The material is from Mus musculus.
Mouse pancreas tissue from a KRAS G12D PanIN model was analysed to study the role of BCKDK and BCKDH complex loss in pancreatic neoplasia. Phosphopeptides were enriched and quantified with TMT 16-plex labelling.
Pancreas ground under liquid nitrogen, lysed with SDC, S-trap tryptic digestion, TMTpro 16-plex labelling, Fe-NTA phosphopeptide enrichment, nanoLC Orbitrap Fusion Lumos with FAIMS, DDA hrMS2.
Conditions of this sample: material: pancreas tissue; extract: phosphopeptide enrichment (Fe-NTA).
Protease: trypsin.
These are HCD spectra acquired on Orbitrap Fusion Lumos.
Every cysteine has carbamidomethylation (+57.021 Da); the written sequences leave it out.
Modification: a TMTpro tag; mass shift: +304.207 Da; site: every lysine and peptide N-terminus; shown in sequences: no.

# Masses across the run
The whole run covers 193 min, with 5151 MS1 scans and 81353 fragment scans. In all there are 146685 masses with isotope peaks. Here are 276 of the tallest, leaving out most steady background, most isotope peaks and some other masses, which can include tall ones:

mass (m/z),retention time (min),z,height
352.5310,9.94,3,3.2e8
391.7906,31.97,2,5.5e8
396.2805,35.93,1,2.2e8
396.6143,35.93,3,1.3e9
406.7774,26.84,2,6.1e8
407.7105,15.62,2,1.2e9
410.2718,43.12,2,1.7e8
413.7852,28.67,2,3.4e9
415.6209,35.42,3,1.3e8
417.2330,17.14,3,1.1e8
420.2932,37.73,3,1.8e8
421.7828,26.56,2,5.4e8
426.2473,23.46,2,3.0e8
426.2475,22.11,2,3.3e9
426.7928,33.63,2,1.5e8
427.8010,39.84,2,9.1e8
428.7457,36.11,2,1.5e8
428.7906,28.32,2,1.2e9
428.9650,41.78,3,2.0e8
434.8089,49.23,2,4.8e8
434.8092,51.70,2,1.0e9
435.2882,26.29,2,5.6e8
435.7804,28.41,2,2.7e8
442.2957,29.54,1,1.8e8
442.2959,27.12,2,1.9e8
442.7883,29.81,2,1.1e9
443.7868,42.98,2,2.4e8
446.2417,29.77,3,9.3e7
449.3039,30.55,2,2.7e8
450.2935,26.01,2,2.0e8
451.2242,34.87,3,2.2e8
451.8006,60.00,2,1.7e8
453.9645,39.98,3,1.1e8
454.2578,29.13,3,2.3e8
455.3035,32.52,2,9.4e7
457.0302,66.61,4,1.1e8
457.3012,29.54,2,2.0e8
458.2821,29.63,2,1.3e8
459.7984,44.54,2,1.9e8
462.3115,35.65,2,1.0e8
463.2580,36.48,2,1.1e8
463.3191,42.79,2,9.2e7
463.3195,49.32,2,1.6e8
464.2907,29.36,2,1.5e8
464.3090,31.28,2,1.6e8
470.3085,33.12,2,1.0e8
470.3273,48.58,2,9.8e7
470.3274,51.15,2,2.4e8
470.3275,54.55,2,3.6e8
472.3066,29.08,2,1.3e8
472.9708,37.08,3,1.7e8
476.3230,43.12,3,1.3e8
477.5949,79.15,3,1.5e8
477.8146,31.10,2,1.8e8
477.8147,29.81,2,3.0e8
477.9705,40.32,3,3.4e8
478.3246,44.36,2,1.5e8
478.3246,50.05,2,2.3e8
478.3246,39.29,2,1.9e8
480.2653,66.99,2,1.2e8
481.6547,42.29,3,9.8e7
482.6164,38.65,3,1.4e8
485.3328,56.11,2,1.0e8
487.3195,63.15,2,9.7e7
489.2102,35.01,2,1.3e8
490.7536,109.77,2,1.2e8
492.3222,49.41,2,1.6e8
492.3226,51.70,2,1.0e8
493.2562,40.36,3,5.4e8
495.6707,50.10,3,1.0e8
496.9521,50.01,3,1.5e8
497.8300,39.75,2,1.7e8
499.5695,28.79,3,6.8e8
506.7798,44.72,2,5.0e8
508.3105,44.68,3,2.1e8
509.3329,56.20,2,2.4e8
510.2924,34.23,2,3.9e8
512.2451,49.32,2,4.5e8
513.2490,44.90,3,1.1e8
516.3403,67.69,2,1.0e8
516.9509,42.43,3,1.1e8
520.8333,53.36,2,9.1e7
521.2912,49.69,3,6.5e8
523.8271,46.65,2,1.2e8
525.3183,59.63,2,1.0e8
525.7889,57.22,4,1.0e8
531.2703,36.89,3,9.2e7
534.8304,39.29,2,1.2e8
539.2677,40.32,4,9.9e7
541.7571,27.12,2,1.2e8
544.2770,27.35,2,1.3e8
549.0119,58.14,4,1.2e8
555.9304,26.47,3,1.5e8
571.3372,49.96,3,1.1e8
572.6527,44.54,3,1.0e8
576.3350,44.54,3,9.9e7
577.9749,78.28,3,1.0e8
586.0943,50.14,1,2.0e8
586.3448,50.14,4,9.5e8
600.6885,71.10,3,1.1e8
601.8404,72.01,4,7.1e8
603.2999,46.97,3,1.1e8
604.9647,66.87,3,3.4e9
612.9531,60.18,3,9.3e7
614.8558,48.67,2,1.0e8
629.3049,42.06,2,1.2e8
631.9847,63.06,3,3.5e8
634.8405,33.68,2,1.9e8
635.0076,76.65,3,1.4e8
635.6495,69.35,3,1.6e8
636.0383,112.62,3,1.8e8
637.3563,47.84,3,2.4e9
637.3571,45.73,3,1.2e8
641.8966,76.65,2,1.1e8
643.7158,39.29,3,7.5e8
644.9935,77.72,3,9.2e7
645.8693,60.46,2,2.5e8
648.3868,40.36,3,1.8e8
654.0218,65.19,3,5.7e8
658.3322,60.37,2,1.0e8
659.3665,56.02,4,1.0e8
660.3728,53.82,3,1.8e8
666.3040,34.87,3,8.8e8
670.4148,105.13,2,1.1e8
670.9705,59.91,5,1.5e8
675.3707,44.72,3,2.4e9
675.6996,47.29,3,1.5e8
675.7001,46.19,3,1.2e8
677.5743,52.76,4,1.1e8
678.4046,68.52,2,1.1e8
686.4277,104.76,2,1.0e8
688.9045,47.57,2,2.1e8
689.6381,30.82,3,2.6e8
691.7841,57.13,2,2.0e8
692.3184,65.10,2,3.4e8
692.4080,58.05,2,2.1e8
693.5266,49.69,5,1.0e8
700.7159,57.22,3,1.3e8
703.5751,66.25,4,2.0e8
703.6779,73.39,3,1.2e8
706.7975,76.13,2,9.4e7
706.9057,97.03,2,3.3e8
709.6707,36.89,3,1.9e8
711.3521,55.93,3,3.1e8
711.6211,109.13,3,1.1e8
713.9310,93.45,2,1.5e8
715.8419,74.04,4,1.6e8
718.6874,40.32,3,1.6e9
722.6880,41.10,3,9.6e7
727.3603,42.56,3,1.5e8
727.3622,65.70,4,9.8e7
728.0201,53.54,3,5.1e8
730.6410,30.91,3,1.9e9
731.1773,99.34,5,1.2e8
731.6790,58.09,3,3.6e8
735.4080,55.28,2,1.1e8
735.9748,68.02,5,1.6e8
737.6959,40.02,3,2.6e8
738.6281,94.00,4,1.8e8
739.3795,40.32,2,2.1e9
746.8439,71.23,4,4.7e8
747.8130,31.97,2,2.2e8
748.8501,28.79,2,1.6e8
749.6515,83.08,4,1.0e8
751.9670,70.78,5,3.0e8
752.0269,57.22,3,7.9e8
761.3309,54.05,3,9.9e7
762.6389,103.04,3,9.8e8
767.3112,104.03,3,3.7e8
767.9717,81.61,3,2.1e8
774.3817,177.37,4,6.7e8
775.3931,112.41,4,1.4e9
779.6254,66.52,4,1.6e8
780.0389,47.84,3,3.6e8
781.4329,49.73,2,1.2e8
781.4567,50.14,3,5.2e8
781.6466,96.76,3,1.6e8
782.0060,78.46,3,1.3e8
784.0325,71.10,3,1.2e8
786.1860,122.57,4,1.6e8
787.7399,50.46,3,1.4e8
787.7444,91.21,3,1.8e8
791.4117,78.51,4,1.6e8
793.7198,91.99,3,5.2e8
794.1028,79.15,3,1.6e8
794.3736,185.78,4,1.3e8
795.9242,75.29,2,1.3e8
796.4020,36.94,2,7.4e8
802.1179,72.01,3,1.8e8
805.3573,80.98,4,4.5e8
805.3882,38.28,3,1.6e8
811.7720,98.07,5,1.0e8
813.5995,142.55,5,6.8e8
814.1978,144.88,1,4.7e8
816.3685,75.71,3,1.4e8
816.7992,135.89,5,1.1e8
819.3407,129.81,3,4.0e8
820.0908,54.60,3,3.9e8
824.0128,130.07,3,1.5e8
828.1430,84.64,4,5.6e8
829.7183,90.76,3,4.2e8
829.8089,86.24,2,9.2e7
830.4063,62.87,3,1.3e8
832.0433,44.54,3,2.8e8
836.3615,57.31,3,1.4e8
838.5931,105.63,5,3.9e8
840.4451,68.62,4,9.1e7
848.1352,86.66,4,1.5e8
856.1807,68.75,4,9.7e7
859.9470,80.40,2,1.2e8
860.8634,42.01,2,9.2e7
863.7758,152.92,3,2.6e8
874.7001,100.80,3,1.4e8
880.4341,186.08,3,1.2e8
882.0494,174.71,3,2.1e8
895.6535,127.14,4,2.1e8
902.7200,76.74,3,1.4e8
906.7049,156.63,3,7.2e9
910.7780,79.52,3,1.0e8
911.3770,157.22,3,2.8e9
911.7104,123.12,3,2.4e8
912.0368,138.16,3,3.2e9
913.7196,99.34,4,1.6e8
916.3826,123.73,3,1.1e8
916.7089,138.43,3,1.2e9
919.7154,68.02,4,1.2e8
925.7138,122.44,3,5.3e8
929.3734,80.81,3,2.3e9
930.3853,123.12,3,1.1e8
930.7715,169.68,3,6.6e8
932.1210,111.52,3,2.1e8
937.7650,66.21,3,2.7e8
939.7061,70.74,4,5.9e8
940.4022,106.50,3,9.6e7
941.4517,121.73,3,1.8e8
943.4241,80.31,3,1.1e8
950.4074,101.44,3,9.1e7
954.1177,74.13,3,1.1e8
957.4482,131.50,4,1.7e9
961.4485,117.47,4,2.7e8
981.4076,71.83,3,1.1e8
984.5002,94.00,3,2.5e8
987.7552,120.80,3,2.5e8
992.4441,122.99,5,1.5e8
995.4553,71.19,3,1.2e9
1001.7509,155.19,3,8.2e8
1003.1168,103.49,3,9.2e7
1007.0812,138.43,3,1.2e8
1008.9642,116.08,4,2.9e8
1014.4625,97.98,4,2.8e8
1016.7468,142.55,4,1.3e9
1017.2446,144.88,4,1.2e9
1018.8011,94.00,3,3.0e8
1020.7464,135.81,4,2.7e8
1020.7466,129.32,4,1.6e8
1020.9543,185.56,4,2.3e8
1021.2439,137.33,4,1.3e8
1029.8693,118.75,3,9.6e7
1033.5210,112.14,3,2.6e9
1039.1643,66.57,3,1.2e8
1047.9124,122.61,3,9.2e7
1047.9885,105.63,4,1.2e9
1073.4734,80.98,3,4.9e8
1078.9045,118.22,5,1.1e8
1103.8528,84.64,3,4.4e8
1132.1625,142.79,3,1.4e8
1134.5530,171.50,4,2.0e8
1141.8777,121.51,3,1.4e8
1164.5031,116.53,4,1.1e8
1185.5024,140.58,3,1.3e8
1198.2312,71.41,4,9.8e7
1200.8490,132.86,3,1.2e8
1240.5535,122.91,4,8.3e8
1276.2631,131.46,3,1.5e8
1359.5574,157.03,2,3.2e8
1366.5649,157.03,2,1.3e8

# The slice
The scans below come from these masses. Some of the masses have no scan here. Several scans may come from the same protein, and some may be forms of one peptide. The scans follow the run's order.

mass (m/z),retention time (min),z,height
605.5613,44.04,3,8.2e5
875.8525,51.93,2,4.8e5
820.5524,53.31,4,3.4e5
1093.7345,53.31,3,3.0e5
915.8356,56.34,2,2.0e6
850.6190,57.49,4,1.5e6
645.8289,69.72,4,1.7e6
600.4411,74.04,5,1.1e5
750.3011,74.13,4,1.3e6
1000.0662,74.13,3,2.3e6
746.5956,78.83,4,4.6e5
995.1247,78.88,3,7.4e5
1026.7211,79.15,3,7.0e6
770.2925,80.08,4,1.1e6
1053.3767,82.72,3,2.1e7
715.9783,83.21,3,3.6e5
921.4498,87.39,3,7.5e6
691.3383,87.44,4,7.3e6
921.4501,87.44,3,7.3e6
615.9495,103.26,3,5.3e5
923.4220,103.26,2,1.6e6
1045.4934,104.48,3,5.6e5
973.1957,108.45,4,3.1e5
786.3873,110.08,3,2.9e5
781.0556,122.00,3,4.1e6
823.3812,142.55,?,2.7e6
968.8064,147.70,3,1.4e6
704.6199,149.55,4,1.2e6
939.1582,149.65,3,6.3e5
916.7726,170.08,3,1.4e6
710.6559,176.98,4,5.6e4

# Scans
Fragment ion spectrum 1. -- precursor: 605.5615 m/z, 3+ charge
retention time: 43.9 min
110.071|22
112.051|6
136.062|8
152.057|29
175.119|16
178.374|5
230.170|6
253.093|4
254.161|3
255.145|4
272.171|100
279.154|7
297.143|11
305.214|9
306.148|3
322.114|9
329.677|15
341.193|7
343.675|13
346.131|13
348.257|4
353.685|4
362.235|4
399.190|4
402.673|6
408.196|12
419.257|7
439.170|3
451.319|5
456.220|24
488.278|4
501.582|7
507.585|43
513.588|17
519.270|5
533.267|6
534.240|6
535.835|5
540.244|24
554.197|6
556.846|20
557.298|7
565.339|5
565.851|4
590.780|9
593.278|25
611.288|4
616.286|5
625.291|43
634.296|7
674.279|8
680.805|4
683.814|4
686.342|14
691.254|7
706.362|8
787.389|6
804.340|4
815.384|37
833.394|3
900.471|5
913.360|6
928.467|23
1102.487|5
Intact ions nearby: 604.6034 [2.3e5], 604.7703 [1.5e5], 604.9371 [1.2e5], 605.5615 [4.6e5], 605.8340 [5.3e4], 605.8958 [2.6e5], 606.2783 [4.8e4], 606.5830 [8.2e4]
Matches:
  GGS(+79.97)S(+79.97)EELHDS(+79.97)PR (0.98)
Source protein: Hepatoma-derived growth factor-related protein 2 (Hdgfl2, Q3UMU9)
Peaks accounted for: {"110.071": "immonium H", "175.119": "y1", "254.161": "y2-H2O", "255.145": "y2-NH3", "272.171": "y2", "297.143": "y5-H3PO4^2", "305.214": "whole tag", "341.193": "y3-H3PO4", "346.131": "y5^2", "353.685": "y6-H3PO4^2", "362.235": "b1", "402.673": "y6^2", "419.257": "b2", "439.170": "y3", "456.220": "y4-H3PO4", "488.278": "b3-H3PO4", "554.197": "y4", "593.278": "y5-H3PO4", "691.254": "y5", "706.362": "y6-H3PO4", "804.340": "y6", "913.360": "b6-H3PO4"}

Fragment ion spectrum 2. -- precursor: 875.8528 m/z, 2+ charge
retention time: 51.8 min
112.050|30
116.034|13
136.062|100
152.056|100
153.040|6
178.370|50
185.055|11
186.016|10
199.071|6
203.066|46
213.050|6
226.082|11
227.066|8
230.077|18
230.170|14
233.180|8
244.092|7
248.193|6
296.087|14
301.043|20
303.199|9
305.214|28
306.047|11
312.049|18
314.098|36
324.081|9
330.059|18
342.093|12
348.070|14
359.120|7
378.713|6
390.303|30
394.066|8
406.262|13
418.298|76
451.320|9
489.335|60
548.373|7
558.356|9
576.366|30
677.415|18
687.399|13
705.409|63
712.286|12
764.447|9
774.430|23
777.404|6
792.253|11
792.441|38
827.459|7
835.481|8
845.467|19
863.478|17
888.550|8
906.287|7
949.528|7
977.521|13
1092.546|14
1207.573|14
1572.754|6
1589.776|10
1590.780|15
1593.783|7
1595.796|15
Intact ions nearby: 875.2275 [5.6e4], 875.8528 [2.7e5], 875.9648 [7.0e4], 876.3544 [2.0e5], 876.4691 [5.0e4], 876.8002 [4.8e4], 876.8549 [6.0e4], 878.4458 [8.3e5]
Matches:
  LASESANDDNEDS(+79.97) (0.99)
Source protein: Hepatoma-derived growth factor-related protein 2 (Hdgfl2, Q3UMU9)
Peaks accounted for: {"186.016": "y1", "203.066": "y2-H3PO4", "226.082": "NE-H2O internal", "230.077": "ND internal", "244.092": "NE internal", "301.043": "y2", "305.214": "whole tag", "359.120": "DNE internal", "390.303": "a1", "418.298": "b1", "489.335": "b2", "548.373": "a3", "558.356": "b3-H2O", "576.366": "b3", "677.415": "a4", "687.399": "b4-H2O", "705.409": "b4", "764.447": "a5", "774.430": "b5-H2O", "792.441": "b5", "835.481": "a6", "845.467": "b6-H2O", "863.478": "b6", "949.528": "a7", "977.521": "b7", "1092.546": "b8", "1207.573": "b9"}

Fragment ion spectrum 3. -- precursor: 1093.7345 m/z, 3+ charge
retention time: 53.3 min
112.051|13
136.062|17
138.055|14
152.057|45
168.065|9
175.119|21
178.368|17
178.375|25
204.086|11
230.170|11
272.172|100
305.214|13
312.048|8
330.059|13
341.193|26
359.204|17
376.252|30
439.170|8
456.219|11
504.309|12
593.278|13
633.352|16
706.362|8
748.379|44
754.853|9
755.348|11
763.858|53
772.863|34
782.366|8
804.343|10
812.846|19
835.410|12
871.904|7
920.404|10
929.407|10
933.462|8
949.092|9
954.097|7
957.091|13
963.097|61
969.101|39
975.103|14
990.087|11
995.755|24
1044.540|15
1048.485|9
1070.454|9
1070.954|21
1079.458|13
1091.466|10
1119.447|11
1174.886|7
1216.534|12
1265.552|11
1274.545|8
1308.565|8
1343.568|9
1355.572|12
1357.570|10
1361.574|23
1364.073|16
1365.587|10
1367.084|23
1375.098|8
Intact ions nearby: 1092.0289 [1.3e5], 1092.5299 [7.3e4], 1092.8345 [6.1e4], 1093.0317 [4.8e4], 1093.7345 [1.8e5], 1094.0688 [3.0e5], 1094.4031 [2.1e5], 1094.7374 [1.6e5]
Compared with scan 1, the neutral mass is about 1464.52 Da heavier. Shared peaks include that scan's y1, y2, y3 and y6.
Matches:
  AQEDGQDS(+79.97)EDGPRGGS(+79.97)S(+79.97)EELHDS(+79.97)PR (0.95)
Source protein: Hepatoma-derived growth factor-related protein 2 (Hdgfl2, Q3UMU9)
Peaks accounted for: {"175.119": "y1", "272.172": "y2", "305.214": "whole tag", "341.193": "y3-H3PO4", "376.252": "b1", "439.170": "y3", "456.219": "y4-H3PO4", "504.309": "b2", "593.278": "y5-H3PO4", "633.352": "b3", "706.362": "y6-H3PO4", "748.379": "b4", "804.343": "y6", "835.410": "y7-H3PO4", "933.462": "b6", "1048.485": "b7", "1361.574": "b10-H3PO4"}

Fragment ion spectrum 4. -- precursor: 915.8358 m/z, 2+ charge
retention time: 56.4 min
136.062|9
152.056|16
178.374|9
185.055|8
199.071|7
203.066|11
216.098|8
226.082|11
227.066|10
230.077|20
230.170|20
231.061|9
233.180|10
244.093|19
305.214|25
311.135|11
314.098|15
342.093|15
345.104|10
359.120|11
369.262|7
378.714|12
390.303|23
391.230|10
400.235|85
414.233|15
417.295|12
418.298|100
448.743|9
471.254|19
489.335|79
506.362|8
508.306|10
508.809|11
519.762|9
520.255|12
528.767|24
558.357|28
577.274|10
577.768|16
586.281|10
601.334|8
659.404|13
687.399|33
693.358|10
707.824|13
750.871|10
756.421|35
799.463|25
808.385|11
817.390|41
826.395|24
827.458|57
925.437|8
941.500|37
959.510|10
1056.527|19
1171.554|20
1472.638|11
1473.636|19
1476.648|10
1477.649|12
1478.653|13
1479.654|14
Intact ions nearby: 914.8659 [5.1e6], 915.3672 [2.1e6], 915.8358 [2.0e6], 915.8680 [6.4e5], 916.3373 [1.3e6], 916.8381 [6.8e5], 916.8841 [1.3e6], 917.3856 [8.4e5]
Matches:
  LAS(+79.97)ESANDDNEDS(+79.97) (0.75)
  LAS(+79.97)ES(+79.97)ANDDNEDS (0.20)
Localization is not certain.
Source protein: Hepatoma-derived growth factor-related protein 2 (Hdgfl2, Q3UMU9)
Peaks accounted for, taking the likeliest candidate: {"203.066": "y2-H3PO4", "305.214": "whole tag", "345.104": "NDD internal", "359.120": "DNE internal", "390.303": "a1", "418.298": "b1", "489.335": "b2", "558.357": "b3-H3PO4", "687.399": "b4-H3PO4", "925.437": "b6-H2O", "959.510": "b7-H3PO4"}

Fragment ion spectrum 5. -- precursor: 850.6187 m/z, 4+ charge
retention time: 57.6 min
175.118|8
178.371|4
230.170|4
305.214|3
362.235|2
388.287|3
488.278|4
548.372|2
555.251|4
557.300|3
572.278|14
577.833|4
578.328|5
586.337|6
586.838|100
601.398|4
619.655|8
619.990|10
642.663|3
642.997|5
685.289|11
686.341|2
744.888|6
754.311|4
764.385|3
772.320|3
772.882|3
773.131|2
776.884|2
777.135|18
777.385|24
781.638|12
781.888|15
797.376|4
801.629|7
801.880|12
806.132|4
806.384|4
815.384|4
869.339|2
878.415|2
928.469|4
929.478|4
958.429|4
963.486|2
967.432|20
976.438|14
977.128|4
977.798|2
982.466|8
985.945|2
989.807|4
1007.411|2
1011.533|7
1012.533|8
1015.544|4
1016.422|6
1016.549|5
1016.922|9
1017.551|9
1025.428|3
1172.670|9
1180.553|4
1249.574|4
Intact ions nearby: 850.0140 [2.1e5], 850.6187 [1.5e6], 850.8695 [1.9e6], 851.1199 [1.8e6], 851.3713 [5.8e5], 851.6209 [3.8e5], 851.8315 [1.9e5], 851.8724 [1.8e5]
Matches:
  GGS(+79.97)S(+79.97)EELHDS(+79.97)PRDNSDPAKPGNER (0.75)
Source protein: Hepatoma-derived growth factor-related protein 2 (Hdgfl2, Q3UMU9), if the peptide is right
Peaks accounted for: {"175.118": "y1", "305.214": "whole tag", "362.235": "b1", "488.278": "b3-H3PO4", "555.251": "y5-NH3", "572.278": "y5", "577.833": "y8-H2O^2", "578.328": "y8-NH3^2", "586.838": "y8^2", "601.398": "PAK internal", "619.655": "y14^3", "619.990": "y14^3 iso1", "685.289": "PRDNSD internal", "744.888": "y11^2", "963.486": "y15-H3PO4^2", "1172.670": "y8"}

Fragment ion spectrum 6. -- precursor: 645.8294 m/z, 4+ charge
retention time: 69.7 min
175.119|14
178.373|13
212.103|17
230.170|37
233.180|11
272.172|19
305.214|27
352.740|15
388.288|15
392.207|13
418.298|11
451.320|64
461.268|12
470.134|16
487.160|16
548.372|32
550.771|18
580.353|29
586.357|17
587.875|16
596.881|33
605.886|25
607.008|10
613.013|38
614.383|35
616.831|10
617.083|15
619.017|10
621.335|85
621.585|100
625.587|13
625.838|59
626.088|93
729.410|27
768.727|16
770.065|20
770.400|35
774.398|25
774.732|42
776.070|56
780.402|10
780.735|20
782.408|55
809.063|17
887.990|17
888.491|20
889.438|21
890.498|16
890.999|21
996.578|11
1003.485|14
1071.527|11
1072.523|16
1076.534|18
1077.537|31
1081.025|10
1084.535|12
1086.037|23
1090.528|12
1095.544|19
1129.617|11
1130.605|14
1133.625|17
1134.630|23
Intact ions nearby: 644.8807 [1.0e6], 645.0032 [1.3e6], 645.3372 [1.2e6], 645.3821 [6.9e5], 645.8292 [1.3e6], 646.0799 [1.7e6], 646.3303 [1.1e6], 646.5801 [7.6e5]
Matches:
  SS(+79.97)KCCCIYEKPR (0.45)
  S(+79.97)SKCCCIYEKPR (0.35)
  SSKCCCIY(+79.97)EKPR (0.10)
Localization is not certain.
Source protein: E3 ubiquitin-protein ligase PPP1R11 (Ppp1r11, Q8K1L5)
Peaks accounted for, taking the likeliest candidate: {"175.119": "y1", "272.172": "y2", "305.214": "whole tag", "352.740": "y3^2", "461.268": "b2-H3PO4", "621.335": "precursor-H3PO4^4", "621.585": "precursor-H3PO4^4 iso1", "996.578": "y5", "1086.037": "y11-H2O^2"}

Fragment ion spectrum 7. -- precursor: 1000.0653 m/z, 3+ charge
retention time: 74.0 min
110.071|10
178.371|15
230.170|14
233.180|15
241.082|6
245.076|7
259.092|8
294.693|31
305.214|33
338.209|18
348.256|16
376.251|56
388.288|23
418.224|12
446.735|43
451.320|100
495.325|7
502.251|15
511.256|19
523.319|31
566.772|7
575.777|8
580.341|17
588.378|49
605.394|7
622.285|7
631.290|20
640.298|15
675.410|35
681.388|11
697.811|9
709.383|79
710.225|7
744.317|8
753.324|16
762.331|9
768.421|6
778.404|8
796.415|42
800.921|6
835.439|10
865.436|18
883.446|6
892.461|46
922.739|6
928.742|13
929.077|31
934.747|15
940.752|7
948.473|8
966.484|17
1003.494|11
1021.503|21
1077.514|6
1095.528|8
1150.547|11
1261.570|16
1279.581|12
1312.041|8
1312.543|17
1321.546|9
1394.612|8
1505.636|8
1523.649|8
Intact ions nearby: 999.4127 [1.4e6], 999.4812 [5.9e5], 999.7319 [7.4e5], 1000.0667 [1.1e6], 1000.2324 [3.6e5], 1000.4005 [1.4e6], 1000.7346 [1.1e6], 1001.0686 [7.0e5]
Matches:
  AFGESST(+79.97)ES(+79.97)DEDEEEGCSHK (0.90)
  AFGESS(+79.97)TES(+79.97)DEDEEEGCSHK (0.05)
Localization is not certain.
Source protein: E3 ubiquitin-protein ligase PPP1R11 (Ppp1r11, Q8K1L5)
Peaks accounted for, taking the likeliest candidate: {"110.071": "immonium H", "241.082": "EE-H2O internal", "245.076": "DE internal", "259.092": "EE internal", "294.693": "y2^2", "305.214": "whole tag", "338.209": "y3^2", "348.256": "a1", "376.251": "b1", "418.224": "y4^2", "446.735": "y5^2", "451.320": "y1", "495.325": "a2", "502.251": "y6-H2O^2", "511.256": "y6^2", "523.319": "b2", "566.772": "y7-H2O^2", "575.777": "y7^2", "580.341": "b3", "588.378": "y2", "631.290": "y8-H2O^2", "640.298": "y8^2", "675.410": "y3", "681.388": "a4", "697.811": "y9^2", "709.383": "b4", "753.324": "y10-H2O^2", "762.331": "y10^2", "768.421": "a5", "778.404": "b5-H2O", "796.415": "b5", "835.439": "y4", "865.436": "b6-H2O", "883.446": "b6", "892.461": "y5", "966.484": "b7-H3PO4", "1003.494": "y6-H2O", "1021.503": "y6", "1095.528": "b8-H3PO4", "1150.547": "y7", "1261.570": "y8-H2O", "1279.581": "y8", "1394.612": "y9", "1505.636": "y10-H2O", "1523.649": "y10"}

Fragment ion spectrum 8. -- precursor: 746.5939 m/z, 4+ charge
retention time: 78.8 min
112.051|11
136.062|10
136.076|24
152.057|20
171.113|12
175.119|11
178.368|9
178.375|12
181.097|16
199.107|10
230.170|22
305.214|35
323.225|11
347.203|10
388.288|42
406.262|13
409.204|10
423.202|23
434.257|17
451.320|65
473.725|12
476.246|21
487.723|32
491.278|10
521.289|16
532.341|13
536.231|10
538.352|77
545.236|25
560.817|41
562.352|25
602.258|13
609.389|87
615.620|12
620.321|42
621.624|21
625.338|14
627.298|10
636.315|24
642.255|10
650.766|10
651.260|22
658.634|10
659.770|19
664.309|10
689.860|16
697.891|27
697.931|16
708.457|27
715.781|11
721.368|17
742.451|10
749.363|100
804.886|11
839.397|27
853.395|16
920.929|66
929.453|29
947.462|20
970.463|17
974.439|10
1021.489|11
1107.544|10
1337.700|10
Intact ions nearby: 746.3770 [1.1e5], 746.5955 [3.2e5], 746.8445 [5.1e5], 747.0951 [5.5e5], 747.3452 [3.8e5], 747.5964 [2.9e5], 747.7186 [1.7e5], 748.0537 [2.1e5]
Matches:
  TDDT(+79.97)S(+79.97)GEDNDEKEAVASK (0.90)
Source protein: Nuclear receptor corepressor 2 (Ncor2, Q9WU42)
Peaks accounted for: {"305.214": "whole tag", "406.262": "b1", "451.320": "y1", "521.289": "b2", "538.352": "y2", "609.389": "y3", "636.315": "b3", "708.457": "y4"}

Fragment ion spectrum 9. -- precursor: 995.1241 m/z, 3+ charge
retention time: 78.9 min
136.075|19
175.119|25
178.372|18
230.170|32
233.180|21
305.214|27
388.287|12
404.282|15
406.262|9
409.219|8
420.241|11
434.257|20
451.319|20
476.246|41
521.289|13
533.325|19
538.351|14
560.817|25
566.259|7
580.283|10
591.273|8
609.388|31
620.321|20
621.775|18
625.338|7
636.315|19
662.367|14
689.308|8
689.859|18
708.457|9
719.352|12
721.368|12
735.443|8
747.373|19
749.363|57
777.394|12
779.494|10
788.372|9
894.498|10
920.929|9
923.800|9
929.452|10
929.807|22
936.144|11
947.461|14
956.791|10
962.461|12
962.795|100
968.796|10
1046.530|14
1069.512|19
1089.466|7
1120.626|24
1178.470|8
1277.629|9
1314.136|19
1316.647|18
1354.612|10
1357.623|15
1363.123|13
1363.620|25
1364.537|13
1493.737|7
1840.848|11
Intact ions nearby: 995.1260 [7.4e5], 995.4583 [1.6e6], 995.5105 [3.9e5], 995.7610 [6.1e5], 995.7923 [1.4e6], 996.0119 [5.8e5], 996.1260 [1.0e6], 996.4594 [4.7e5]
Same neutral mass as scan 8, at another charge and at about the same time. Shared peaks include scan 8's b1, b2, b3, y1, y2, y3 and y4.
Matches:
  TDDT(+79.97)S(+79.97)GEDNDEKEAVASK (0.99)
Source protein: Nuclear receptor corepressor 2 (Ncor2, Q9WU42)
Peaks accounted for: {"305.214": "whole tag", "406.262": "b1", "451.319": "y1", "521.289": "b2", "538.351": "y2", "609.388": "y3", "636.315": "b3", "708.457": "y4", "719.352": "b4-H3PO4", "735.443": "y8^2", "779.494": "y5", "962.461": "precursor-H3PO4^3", "1089.466": "b14-H3PO4^2"}

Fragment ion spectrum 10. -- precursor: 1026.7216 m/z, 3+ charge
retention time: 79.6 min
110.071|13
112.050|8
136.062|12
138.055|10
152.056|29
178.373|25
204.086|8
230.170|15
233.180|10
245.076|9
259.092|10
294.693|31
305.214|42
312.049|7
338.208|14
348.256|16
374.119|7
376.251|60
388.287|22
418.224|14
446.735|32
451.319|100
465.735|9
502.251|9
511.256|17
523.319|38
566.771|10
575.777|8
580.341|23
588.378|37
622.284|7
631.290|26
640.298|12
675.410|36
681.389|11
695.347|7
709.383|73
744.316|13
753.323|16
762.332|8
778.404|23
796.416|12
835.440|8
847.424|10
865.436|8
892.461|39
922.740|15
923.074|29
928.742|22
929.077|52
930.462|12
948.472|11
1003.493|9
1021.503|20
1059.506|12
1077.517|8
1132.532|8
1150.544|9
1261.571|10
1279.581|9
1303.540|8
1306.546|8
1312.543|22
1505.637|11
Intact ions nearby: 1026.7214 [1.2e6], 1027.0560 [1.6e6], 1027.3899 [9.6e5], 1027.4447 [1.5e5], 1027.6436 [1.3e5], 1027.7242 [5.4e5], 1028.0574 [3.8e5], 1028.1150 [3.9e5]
Compared with scan 7, the neutral mass is about 79.97 Da heavier. The peaks in common include that scan's y5^2, y6, y6^2, y7, y7^2, y8, y8^2 and y10^2.
Matches:
  AFGESS(+79.97)T(+79.97)ES(+79.97)DEDEEEGCSHK (0.85)
Source protein: E3 ubiquitin-protein ligase PPP1R11 (Ppp1r11, Q8K1L5)
Peaks accounted for: {"110.071": "immonium H", "245.076": "DE internal", "259.092": "EE internal", "294.693": "y2^2", "305.214": "whole tag", "338.208": "y3^2", "348.256": "a1", "374.119": "EDE internal", "376.251": "b1", "418.224": "y4^2", "446.735": "y5^2", "451.319": "y1", "502.251": "y6-H2O^2", "511.256": "y6^2", "523.319": "b2", "566.771": "y7-H2O^2", "575.777": "y7^2", "580.341": "b3", "588.378": "y2", "631.290": "y8-H2O^2", "640.298": "y8^2", "675.410": "y3", "681.389": "a4", "709.383": "b4", "753.323": "y10-H2O^2", "762.332": "y10^2", "778.404": "b5-H2O", "796.416": "b5", "835.440": "y4", "865.436": "b6-H3PO4", "892.461": "y5", "1003.493": "y6-H2O", "1021.503": "y6", "1132.532": "y7-H2O", "1150.544": "y7", "1261.571": "y8-H2O", "1279.581": "y8", "1505.637": "y10-H2O"}

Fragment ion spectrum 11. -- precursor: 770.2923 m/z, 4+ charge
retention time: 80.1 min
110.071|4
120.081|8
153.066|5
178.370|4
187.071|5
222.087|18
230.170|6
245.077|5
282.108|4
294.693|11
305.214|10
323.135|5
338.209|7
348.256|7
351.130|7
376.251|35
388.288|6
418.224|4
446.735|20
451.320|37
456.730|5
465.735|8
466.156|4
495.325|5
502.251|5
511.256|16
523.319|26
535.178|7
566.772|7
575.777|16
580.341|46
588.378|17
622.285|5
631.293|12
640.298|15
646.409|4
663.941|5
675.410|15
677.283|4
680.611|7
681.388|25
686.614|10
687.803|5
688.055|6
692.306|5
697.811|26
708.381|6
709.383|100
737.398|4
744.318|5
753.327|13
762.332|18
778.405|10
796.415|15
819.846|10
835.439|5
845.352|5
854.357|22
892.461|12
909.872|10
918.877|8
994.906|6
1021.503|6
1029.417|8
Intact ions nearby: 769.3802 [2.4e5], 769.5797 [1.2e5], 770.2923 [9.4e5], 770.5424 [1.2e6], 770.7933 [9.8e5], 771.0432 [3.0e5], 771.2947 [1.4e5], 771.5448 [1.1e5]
Same neutral mass as scan 10, in a different charge state. Shared peaks include that scan's y4^2, y5, y5^2, y6, y6^2, y7^2, y8^2 and y10^2.
Matches:
  AFGESS(+79.97)T(+79.97)ES(+79.97)DEDEEEGCSHK (0.80)
  AFGES(+79.97)S(+79.97)TES(+79.97)DEDEEEGCSHK (0.10)
  AFGES(+79.97)ST(+79.97)ES(+79.97)DEDEEEGCSHK (0.05)
Localization is not certain.
Source protein: E3 ubiquitin-protein ligase PPP1R11 (Ppp1r11, Q8K1L5)
Peaks accounted for, taking the likeliest candidate: {"110.071": "immonium H", "120.081": "immonium F", "187.071": "GE internal", "245.077": "DE internal", "294.693": "y2^2", "305.214": "whole tag", "338.209": "y3^2", "348.256": "a1", "376.251": "b1", "418.224": "y4^2", "446.735": "y5^2", "451.320": "y1", "495.325": "a2", "502.251": "y6-H2O^2", "511.256": "y6^2", "523.319": "b2", "566.772": "y7-H2O^2", "575.777": "y7^2", "580.341": "b3", "588.378": "y2", "631.293": "y8-H2O^2", "640.298": "y8^2", "675.410": "y3", "681.388": "a4", "697.811": "y9^2", "709.383": "b4", "753.327": "y10-H2O^2", "762.332": "y10^2", "778.405": "b5-H2O", "796.415": "b5", "819.846": "y11^2", "835.439": "y4", "854.357": "y12-H3PO4^2", "892.461": "y5", "918.877": "y13-H3PO4^2", "1021.503": "y6"}

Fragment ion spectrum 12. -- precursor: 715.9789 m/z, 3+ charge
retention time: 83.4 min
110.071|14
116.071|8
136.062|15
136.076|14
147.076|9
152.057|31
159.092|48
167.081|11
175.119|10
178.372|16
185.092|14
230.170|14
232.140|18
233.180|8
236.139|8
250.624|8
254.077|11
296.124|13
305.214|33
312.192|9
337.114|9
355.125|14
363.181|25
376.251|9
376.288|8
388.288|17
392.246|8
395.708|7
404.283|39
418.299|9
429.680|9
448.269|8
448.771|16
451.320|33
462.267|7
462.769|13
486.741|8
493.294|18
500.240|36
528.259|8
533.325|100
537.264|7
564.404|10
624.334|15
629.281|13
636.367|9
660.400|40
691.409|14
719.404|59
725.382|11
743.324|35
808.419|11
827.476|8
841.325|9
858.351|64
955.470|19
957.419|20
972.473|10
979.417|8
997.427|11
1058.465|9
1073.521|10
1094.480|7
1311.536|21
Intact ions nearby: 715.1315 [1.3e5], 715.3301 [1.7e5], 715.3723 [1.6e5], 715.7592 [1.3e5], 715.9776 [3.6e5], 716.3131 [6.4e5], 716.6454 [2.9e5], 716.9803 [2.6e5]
Matches:
  VEWSS(+79.97)DTVDNEHMGR (0.65)
  VEWS(+79.97)SDTVDNEHMGR (0.30)
Localization is not certain.
Source protein: E3 ubiquitin-protein ligase PPP1R11 (Ppp1r11, Q8K1L5)
Peaks accounted for, taking the likeliest candidate: {"110.071": "immonium H", "159.092": "immonium W", "175.119": "y1", "232.140": "y2", "250.624": "y4^2", "305.214": "whole tag", "363.181": "y3", "376.288": "a1", "404.283": "b1", "429.680": "y7^2", "500.240": "y4", "533.325": "b2", "629.281": "y5", "691.409": "a3", "719.404": "b3", "743.324": "y6", "841.325": "y7-NH3", "858.351": "y7", "957.419": "y8", "1058.465": "y9"}

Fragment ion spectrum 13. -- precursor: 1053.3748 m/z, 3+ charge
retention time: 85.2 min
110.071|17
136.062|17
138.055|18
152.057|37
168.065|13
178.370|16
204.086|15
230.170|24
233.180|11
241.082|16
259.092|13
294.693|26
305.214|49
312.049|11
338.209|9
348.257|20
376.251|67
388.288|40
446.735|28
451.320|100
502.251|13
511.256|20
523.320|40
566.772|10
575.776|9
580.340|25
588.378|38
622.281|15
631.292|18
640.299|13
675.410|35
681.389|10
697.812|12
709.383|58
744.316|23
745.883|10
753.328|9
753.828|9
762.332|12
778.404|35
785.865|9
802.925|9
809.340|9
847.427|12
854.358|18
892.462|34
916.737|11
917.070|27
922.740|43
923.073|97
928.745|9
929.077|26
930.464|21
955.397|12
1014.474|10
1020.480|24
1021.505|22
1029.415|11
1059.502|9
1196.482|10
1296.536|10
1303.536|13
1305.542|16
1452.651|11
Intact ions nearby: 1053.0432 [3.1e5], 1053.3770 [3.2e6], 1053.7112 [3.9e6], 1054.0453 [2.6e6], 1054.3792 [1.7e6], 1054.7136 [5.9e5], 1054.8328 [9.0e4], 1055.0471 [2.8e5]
Against scan 10, the neutral mass is about 79.96 Da heavier. The peaks in common include that scan's y3^2, y5, y5^2, y6, y6^2, y7^2, y8^2 and y10^2.
Matches:
  AFGES(+79.97)S(+79.97)T(+79.97)ES(+79.97)DEDEEEGCSHK (0.95)
Source protein: E3 ubiquitin-protein ligase PPP1R11 (Ppp1r11, Q8K1L5)
Peaks accounted for: {"110.071": "immonium H", "241.082": "EE-H2O internal", "259.092": "EE internal", "294.693": "y2^2", "305.214": "whole tag", "338.209": "y3^2", "348.257": "a1", "376.251": "b1", "446.735": "y5^2", "451.320": "y1", "502.251": "y6-H2O^2", "511.256": "y6^2", "523.320": "b2", "566.772": "y7-H2O^2", "575.776": "y7^2", "580.340": "b3", "588.378": "y2", "631.292": "y8-H2O^2", "640.299": "y8^2", "675.410": "y3", "681.389": "a4", "697.812": "y9^2", "709.383": "b4", "753.328": "y10-H2O^2", "753.828": "y10-H2O^2 iso1", "762.332": "y10^2", "778.404": "b5-H3PO4", "854.358": "y12-H3PO4^2", "892.462": "y5", "1021.505": "y6"}

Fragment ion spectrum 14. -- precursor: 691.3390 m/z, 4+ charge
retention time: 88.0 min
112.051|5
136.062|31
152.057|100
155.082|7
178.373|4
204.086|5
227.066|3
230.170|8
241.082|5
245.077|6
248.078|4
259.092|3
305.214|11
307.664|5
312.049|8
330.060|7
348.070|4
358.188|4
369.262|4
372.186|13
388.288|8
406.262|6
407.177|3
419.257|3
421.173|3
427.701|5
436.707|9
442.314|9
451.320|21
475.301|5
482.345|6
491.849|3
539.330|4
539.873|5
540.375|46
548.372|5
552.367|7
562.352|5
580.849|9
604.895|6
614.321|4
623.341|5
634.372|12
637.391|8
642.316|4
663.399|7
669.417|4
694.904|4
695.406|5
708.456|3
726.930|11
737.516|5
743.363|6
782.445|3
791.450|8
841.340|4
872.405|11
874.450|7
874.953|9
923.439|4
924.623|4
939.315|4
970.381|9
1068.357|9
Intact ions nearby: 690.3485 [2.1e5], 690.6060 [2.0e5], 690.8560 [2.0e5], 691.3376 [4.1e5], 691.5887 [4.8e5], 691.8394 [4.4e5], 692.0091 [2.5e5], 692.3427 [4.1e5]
Matches:
  GGS(+79.97)S(+79.97)GEELEDEEPVKK (0.99)
Source protein: Hepatoma-derived growth factor-related protein 2 (Hdgfl2, Q3UMU9)
Peaks accounted for: {"305.214": "whole tag", "419.257": "b2", "442.314": "y2^2", "451.320": "y1", "491.849": "y3^2", "540.375": "y4^2", "604.895": "y5^2", "669.417": "y6^2", "726.930": "y7^2", "782.445": "y8-H2O^2", "791.450": "y8^2", "841.340": "b6-H3PO4", "939.315": "b6", "970.381": "b7-H3PO4", "1068.357": "b7"}

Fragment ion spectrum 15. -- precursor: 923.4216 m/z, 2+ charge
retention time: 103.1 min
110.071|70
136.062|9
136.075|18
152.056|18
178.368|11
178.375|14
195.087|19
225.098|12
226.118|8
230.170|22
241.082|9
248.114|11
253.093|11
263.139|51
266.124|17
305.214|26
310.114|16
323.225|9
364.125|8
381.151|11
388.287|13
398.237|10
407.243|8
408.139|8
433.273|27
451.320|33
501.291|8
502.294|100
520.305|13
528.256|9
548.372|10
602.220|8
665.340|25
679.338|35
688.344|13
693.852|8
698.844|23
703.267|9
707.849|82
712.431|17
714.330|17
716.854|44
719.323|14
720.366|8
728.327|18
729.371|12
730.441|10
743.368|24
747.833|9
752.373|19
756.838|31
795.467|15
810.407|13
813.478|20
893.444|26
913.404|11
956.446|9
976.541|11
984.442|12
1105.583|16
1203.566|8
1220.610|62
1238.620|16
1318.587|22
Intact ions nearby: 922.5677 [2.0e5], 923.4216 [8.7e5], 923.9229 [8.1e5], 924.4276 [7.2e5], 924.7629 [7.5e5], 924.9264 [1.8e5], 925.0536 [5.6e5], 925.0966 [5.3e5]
Matches:
  QS(+79.97)PLTYEDHGAPF (0.90)
  QSPLT(+79.97)YEDHGAPF (0.10)
Localization is not certain.
Source protein: Nuclear receptor corepressor 2 (Ncor2, Q9WU42)
Peaks accounted for, taking the likeliest candidate: {"110.071": "immonium H", "136.075": "immonium Y", "195.087": "HG internal", "225.098": "DH-CO internal", "226.118": "GAP internal", "253.093": "DH internal", "263.139": "y2", "266.124": "HGA internal", "305.214": "whole tag", "310.114": "DHG internal", "381.151": "DHGA internal", "408.139": "YED internal", "433.273": "b1", "502.294": "b2-H3PO4", "528.256": "y5", "679.338": "b9-H3PO4^2", "707.849": "b10-H3PO4^2", "712.431": "b4-H3PO4", "719.323": "b9-H2O^2", "728.327": "b9^2", "743.368": "b11-H3PO4^2", "747.833": "b10-H2O^2", "756.838": "b10^2", "810.407": "b4", "813.478": "b5-H3PO4", "893.444": "b5-H2O", "976.541": "b6-H3PO4", "1105.583": "b7-H3PO4", "1203.566": "b7", "1220.610": "b8-H3PO4", "1318.587": "b8"}

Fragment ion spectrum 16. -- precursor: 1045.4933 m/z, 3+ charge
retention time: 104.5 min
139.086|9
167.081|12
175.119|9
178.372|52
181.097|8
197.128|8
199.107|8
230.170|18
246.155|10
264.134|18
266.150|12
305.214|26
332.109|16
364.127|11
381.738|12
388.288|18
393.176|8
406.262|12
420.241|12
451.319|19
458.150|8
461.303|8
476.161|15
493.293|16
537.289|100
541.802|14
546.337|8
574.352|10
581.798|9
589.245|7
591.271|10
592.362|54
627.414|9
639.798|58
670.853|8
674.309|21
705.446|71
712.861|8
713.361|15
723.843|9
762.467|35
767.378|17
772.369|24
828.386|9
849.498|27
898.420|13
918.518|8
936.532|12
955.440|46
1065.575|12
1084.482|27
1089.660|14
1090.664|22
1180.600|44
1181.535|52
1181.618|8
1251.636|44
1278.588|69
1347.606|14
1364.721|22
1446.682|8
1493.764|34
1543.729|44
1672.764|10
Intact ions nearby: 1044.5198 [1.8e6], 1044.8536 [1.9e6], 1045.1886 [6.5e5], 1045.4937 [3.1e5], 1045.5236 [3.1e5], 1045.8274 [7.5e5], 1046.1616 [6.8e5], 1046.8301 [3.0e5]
Matches:
  TSVLGSSEDAIEPVS(+79.97)PPEGMTEPGHAR (0.99)
Source protein: Nuclear receptor corepressor 2 (Ncor2, Q9WU42)
Peaks accounted for: {"175.119": "y1", "197.128": "PV internal", "246.155": "y2", "305.214": "whole tag", "332.109": "SED internal", "364.127": "PVS(+79.97) internal", "406.262": "b1", "493.293": "b2", "537.289": "y5", "574.352": "b3-H2O", "591.271": "y11^2", "592.362": "b3", "639.798": "y12^2", "674.309": "y13-H3PO4^2", "705.446": "b4", "723.843": "y14-H3PO4^2", "762.467": "b5", "767.378": "y7", "772.369": "y15-H3PO4^2", "849.498": "b6", "898.420": "y8", "918.518": "b7-H2O", "936.532": "b7", "955.440": "y9", "1065.575": "b8", "1084.482": "y10", "1180.600": "b9", "1181.535": "y11", "1251.636": "b10", "1278.588": "y12", "1347.606": "y13-H3PO4", "1364.721": "b11", "1446.682": "y14-H3PO4", "1493.764": "b12", "1543.729": "y15-H3PO4", "1672.764": "y16-H3PO4"}

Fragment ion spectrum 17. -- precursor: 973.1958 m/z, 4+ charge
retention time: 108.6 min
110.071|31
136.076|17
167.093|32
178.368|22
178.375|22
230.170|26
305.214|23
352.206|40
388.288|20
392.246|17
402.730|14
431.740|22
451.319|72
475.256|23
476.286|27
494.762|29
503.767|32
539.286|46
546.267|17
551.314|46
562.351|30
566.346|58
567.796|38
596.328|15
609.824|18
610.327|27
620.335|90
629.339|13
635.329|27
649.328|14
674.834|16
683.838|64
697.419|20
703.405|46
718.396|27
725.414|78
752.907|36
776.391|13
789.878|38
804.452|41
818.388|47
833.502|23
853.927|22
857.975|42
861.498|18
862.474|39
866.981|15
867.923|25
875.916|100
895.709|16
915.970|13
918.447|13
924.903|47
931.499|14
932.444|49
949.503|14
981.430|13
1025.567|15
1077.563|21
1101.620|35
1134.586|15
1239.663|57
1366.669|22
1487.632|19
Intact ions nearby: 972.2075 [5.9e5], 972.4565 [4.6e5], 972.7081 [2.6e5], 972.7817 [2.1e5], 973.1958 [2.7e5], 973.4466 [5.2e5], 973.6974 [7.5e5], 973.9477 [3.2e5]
Matches:
  SLGYHSGAGYS(+79.97)PDGVEPIS(+79.97)PVSS(+79.97)PSLTHDK (0.85)
  SLGYHSGAGYS(+79.97)PDGVEPIS(+79.97)PVS(+79.97)SPSLTHDK (0.15)
Localization is not certain.
Source protein: Nuclear receptor corepressor 2 (Ncor2, Q9WU42)
Peaks accounted for, taking the likeliest candidate: {"110.071": "immonium H", "136.076": "immonium Y", "305.214": "whole tag", "352.206": "y3^2", "392.246": "b1", "402.730": "y4^2", "431.740": "b5^2", "451.319": "y1", "475.256": "b6^2", "494.762": "b7-H2O^2", "503.767": "b7^2", "539.286": "b8^2", "551.314": "y7^2", "562.351": "b3", "566.346": "y2", "567.796": "b9^2", "629.339": "y9-H3PO4^2", "649.328": "b10^2", "683.838": "b11-H3PO4^2", "697.419": "a4", "703.405": "y3", "725.414": "b4", "776.391": "y11^2", "789.878": "b13-H3PO4^2", "804.452": "y4", "818.388": "b14-H3PO4^2", "862.474": "b5", "867.923": "b15-H3PO4^2", "915.970": "y14-H3PO4^2", "931.499": "b6-H2O", "932.444": "b16-H3PO4^2", "949.503": "b6", "981.430": "b16^2", "1077.563": "b8", "1101.620": "y7", "1134.586": "b9", "1366.669": "b11-H3PO4"}

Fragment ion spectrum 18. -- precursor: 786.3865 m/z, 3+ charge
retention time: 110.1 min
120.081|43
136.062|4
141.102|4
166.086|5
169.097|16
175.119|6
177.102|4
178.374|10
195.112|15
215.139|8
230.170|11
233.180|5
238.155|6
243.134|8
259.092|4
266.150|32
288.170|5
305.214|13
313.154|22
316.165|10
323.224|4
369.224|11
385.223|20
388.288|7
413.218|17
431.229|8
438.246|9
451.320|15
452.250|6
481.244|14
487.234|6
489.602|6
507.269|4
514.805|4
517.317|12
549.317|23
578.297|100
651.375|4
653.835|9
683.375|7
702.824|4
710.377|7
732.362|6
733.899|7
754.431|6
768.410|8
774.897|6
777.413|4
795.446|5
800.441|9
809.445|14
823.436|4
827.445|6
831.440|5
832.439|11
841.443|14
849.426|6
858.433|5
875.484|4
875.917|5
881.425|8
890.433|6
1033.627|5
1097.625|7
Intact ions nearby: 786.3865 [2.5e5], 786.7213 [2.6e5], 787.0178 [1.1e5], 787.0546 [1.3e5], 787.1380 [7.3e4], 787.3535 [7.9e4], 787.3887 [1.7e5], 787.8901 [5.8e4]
Matches:
  M(+15.99)GSKS(+79.97)PGNTSQPPAFF (0.99)
Source protein: Nuclear receptor corepressor 2 (Ncor2, Q9WU42)
Peaks accounted for: {"120.081": "immonium F", "141.102": "PA-CO internal", "166.086": "y1", "169.097": "PA internal", "195.112": "PP internal", "266.150": "PPA internal", "305.214": "whole tag", "313.154": "y2", "316.165": "PAF internal", "413.218": "PPAF internal", "452.250": "b1", "481.244": "y4", "514.805": "b4^2", "549.317": "b5-H3PO4^2", "578.297": "y5", "683.375": "b8-H3PO4^2", "732.362": "b8^2", "733.899": "b9-H3PO4^2", "777.413": "b10-H3PO4^2", "832.439": "y13-H3PO4^2", "841.443": "b11-H3PO4^2", "881.425": "y13^2", "890.433": "b11^2", "1097.625": "b5-H3PO4"}

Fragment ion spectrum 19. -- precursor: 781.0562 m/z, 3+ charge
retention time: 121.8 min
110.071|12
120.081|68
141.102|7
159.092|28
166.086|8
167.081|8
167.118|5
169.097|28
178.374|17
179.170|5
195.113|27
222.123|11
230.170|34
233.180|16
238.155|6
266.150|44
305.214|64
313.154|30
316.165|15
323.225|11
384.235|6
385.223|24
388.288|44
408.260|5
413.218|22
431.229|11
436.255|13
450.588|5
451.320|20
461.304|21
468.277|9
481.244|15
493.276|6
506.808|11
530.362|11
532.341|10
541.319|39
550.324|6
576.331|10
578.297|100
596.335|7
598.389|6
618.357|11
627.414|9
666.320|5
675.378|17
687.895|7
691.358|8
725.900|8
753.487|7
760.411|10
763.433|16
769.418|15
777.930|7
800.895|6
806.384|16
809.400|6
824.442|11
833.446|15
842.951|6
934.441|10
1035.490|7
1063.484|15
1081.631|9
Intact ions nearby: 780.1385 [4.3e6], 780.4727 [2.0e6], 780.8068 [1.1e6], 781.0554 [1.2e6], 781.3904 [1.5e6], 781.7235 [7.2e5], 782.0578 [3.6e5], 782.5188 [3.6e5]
Compared with scan 18, this peptide measures about 15.99 Da lighter. The peaks in common include scan 18's y1, y2, y4 and y5. Shifted by that mass, divided by the ion's charge: scan 18's b1 to 436.255, b4^2 to 506.808.
Matches:
  MGSKS(+79.97)PGNTSQPPAFF (0.98)
Source protein: Nuclear receptor corepressor 2 (Ncor2, Q9WU42)
Peaks accounted for: {"120.081": "immonium F", "166.086": "y1", "266.150": "PPA internal", "305.214": "whole tag", "313.154": "y2", "316.165": "PAF internal", "408.260": "a1", "413.218": "PPAF internal", "436.255": "b1", "481.244": "y4", "493.276": "b2", "506.808": "b4^2", "541.319": "b5-H3PO4^2", "578.297": "y5", "618.357": "b7-H3PO4^2", "675.378": "b8-H3PO4^2", "725.900": "b9-H3PO4^2", "769.418": "b10-H3PO4^2", "809.400": "b10-H2O^2", "833.446": "b11-H3PO4^2", "1081.631": "b5-H3PO4"}

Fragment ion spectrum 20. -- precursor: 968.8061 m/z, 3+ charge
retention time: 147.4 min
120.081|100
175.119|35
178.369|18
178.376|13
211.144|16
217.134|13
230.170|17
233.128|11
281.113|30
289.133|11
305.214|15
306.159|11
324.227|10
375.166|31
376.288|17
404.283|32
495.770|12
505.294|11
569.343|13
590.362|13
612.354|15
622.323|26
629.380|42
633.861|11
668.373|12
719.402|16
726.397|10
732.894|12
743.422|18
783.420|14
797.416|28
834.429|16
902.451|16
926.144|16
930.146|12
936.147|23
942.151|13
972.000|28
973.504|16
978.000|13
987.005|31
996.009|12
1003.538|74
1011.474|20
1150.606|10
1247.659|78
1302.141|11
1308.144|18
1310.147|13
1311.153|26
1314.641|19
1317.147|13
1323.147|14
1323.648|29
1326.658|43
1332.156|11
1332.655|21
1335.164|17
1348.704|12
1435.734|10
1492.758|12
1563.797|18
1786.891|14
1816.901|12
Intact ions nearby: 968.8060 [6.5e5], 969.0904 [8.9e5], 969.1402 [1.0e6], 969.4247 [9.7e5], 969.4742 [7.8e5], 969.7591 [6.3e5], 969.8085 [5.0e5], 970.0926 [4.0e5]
Matches:
  VWEDRPSS(+79.97)AGSTPFPYNPLIMR (0.75)
  VWEDRPS(+79.97)SAGSTPFPYNPLIMR (0.25)
Localization is not certain.
Source protein: Nuclear receptor corepressor 2 (Ncor2, Q9WU42)
Peaks accounted for, taking the likeliest candidate: {"120.081": "immonium F", "175.119": "y1", "211.144": "PL internal", "289.133": "y2-NH3", "305.214": "whole tag", "306.159": "y2", "324.227": "PLI internal", "375.166": "PYN internal", "376.288": "a1", "404.283": "b1", "495.770": "b5^2", "590.362": "b2", "612.354": "y5-NH3", "622.323": "b8-H3PO4^2", "629.380": "y5", "719.402": "b3", "726.397": "y6-NH3", "743.422": "y6", "834.429": "b4", "902.451": "b14-H3PO4^2", "936.147": "precursor-H3PO4^3", "973.504": "b5-NH3", "987.005": "y18-H3PO4^2", "1003.538": "y8", "1150.606": "y9", "1247.659": "y10", "1348.704": "y11", "1435.734": "y12", "1492.758": "y13", "1563.797": "y14", "1816.901": "y17-H3PO4"}

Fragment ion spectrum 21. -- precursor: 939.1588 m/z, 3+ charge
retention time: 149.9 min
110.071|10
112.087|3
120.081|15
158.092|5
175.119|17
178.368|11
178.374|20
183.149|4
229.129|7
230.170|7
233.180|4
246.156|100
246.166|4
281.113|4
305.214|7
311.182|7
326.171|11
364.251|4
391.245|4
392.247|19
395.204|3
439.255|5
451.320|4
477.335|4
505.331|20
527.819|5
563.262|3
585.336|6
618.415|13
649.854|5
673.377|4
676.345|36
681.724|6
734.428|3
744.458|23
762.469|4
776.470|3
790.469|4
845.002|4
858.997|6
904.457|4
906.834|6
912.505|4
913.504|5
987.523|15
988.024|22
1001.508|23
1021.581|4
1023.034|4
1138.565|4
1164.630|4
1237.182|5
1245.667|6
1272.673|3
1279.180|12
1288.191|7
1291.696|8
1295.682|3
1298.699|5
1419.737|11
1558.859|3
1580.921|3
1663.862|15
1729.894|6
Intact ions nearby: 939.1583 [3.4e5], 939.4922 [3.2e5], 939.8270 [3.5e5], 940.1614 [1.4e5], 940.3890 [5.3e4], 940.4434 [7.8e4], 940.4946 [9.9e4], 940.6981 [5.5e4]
Matches:
  SIIGS(+79.97)PGRPFPALHPLDIMADAR (0.99)
Source protein: Nuclear receptor corepressor 2 (Ncor2, Q9WU42)
Peaks accounted for: {"110.071": "immonium H", "112.087": "immonium R-NH3", "120.081": "immonium F", "158.092": "y1-NH3", "175.119": "y1", "229.129": "y2-NH3", "246.156": "y2", "305.214": "whole tag", "311.182": "PGR internal", "326.171": "PLD internal", "364.251": "a1", "392.247": "b1", "439.255": "PLDI internal", "477.335": "a2", "505.331": "b2", "527.819": "b8-H3PO4^2", "563.262": "y5", "618.415": "b3", "676.345": "y6", "744.458": "b5-H3PO4", "790.469": "b13-H3PO4^2", "858.997": "b14-H3PO4^2", "904.457": "y8", "987.523": "y18^2", "988.024": "y18^2 iso1", "1001.508": "y9", "1021.581": "b17-H3PO4^2", "1138.565": "y10", "1419.737": "y13", "1663.862": "y15"}

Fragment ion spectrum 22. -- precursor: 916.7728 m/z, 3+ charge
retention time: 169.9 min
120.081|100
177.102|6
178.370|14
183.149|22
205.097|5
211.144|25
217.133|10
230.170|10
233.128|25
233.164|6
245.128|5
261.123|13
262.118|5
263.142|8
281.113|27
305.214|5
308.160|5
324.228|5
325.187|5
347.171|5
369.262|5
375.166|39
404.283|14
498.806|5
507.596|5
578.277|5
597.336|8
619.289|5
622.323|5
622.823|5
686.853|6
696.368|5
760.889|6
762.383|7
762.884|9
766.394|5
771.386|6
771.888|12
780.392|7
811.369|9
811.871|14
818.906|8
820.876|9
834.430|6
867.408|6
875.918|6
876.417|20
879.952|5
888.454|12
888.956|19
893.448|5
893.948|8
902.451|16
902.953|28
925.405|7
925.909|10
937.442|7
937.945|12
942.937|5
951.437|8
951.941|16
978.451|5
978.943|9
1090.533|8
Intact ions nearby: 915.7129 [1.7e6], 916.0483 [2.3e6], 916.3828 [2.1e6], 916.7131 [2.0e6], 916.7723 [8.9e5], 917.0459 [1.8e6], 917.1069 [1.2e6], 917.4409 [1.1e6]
Matches:
  VWEDRPSS(+79.97)AGSTPFPYNPLIM (0.30)
  VWEDRPSSAGST(+79.97)PFPYNPLIM (0.25)
  VWEDRPS(+79.97)SAGSTPFPYNPLIM (0.20)
  VWEDRPSSAGS(+79.97)TPFPYNPLIM (0.10)
Localization is not certain.
Source protein: Nuclear receptor corepressor 2 (Ncor2, Q9WU42)
Peaks accounted for, taking the likeliest candidate: {"120.081": "immonium F", "263.142": "y2", "305.214": "whole tag", "324.228": "PLI internal", "325.187": "NPL internal", "375.166": "PYN internal", "404.283": "b1", "619.289": "PFPYN internal", "622.323": "b8-H3PO4^2", "622.823": "b8-H3PO4^2 iso1", "780.392": "b12-H3PO4^2", "820.876": "b12-NH3^2", "834.430": "b4", "902.451": "b14-H3PO4^2", "902.953": "b14-H3PO4^2 iso1", "942.937": "b14-NH3^2", "951.437": "b14^2", "951.941": "b14^2 iso1"}

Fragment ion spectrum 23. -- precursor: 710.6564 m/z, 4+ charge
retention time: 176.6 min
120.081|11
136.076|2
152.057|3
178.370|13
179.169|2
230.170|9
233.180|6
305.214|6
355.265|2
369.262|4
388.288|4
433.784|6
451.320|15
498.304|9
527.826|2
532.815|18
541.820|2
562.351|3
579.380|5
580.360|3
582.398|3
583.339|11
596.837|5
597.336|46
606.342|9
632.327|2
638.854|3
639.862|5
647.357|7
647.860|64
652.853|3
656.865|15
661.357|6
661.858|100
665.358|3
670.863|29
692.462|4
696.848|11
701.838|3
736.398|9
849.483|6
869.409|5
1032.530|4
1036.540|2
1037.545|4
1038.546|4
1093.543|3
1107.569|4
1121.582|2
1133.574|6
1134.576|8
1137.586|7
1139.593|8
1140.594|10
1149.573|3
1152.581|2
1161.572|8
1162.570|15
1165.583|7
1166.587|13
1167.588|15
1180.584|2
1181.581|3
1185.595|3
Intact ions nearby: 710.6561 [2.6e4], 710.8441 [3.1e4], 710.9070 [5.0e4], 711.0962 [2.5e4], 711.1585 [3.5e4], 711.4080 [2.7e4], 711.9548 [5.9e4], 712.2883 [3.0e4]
Matches:
  CLSALEELGTLQVTSQILQK (0.90)
Source protein: Hepatoma-derived growth factor-related protein 2 (Hdgfl2, Q3UMU9)
Peaks accounted for: {"305.214": "whole tag", "451.320": "y1", "562.351": "y2-NH3", "579.380": "y2", "665.358": "b3", "692.462": "y3", "736.398": "b4", "849.483": "b5", "1107.569": "b7"}

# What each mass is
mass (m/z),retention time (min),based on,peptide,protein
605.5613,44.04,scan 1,GGS(+79.97)S(+79.97)EELHDS(+79.97)PR,Hdgfl2
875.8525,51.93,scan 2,LASESANDDNEDS(+79.97),Hdgfl2
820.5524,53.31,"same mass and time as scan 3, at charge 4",AQEDGQDS(+79.97)EDGPRGGS(+79.97)S(+79.97)EELHDS(+79.97)PR,Hdgfl2
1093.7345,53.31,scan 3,AQEDGQDS(+79.97)EDGPRGGS(+79.97)S(+79.97)EELHDS(+79.97)PR,Hdgfl2
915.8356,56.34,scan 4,LAS(+79.97)ESANDDNEDS(+79.97) (site uncertain),Hdgfl2
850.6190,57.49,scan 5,GGS(+79.97)S(+79.97)EELHDS(+79.97)PRDNSDPAKPGNER (uncertain),"Hdgfl2, if the peptide is right"
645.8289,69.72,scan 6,SS(+79.97)KCCCIYEKPR (site uncertain),Ppp1r11
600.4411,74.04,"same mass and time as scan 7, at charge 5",AFGESST(+79.97)ES(+79.97)DEDEEEGCSHK (site uncertain),Ppp1r11
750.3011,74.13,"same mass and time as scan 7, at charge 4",AFGESST(+79.97)ES(+79.97)DEDEEEGCSHK (site uncertain),Ppp1r11
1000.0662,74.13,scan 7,AFGESST(+79.97)ES(+79.97)DEDEEEGCSHK (site uncertain),Ppp1r11
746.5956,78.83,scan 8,TDDT(+79.97)S(+79.97)GEDNDEKEAVASK,Ncor2
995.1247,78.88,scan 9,TDDT(+79.97)S(+79.97)GEDNDEKEAVASK,Ncor2
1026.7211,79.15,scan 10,AFGESS(+79.97)T(+79.97)ES(+79.97)DEDEEEGCSHK,Ppp1r11
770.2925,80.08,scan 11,AFGESS(+79.97)T(+79.97)ES(+79.97)DEDEEEGCSHK (site uncertain),Ppp1r11
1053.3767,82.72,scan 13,AFGES(+79.97)S(+79.97)T(+79.97)ES(+79.97)DEDEEEGCSHK,Ppp1r11
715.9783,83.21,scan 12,VEWSS(+79.97)DTVDNEHMGR (site uncertain),Ppp1r11
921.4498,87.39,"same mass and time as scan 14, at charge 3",GGS(+79.97)S(+79.97)GEELEDEEPVKK,Hdgfl2
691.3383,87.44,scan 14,GGS(+79.97)S(+79.97)GEELEDEEPVKK,Hdgfl2
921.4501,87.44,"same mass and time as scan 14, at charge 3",GGS(+79.97)S(+79.97)GEELEDEEPVKK,Hdgfl2
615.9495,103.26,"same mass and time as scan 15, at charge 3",QS(+79.97)PLTYEDHGAPF (site uncertain),Ncor2
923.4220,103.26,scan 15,QS(+79.97)PLTYEDHGAPF (site uncertain),Ncor2
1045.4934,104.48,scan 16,TSVLGSSEDAIEPVS(+79.97)PPEGMTEPGHAR,Ncor2
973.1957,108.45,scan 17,SLGYHSGAGYS(+79.97)PDGVEPIS(+79.97)PVSS(+79.97)PSLTHDK (site uncertain),Ncor2
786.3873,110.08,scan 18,M(+15.99)GSKS(+79.97)PGNTSQPPAFF,Ncor2
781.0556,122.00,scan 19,MGSKS(+79.97)PGNTSQPPAFF,Ncor2
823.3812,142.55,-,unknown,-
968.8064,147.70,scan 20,VWEDRPSS(+79.97)AGSTPFPYNPLIMR (site uncertain),Ncor2
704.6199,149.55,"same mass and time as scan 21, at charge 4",SIIGS(+79.97)PGRPFPALHPLDIMADAR,Ncor2
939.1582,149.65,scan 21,SIIGS(+79.97)PGRPFPALHPLDIMADAR,Ncor2
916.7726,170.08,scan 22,VWEDRPSS(+79.97)AGSTPFPYNPLIM (site uncertain),Ncor2
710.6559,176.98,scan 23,CLSALEELGTLQVTSQILQK,Hdgfl2

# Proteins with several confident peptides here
- Scans 1, 2, 3, 4, 14 and 23: 5 peptides of Hepatoma-derived growth factor-related protein 2 (Hdgfl2, Q3UMU9). These scans cover residues 364-379, 492-511, 613-637 and 657-669 of its 669 residues. Scan 5 may belong here too.
- Scans 6, 7, 10, 11, 12 and 13: 3 peptides of E3 ubiquitin-protein ligase PPP1R11 (Ppp1r11, Q8K1L5). These scans cover residues 46-60 and 62-93 of its 131 residues.
- Scans 8, 9, 15, 16, 17, 18, 19, 20, 21 and 22: 8 peptides of Nuclear receptor corepressor 2 (Ncor2, Q9WU42). These scans cover residues 546-563, 1445-1467, 1508-1520, 1994-2023, 2167-2193, 2211-2226 and 2404-2425 of its 2472 residues.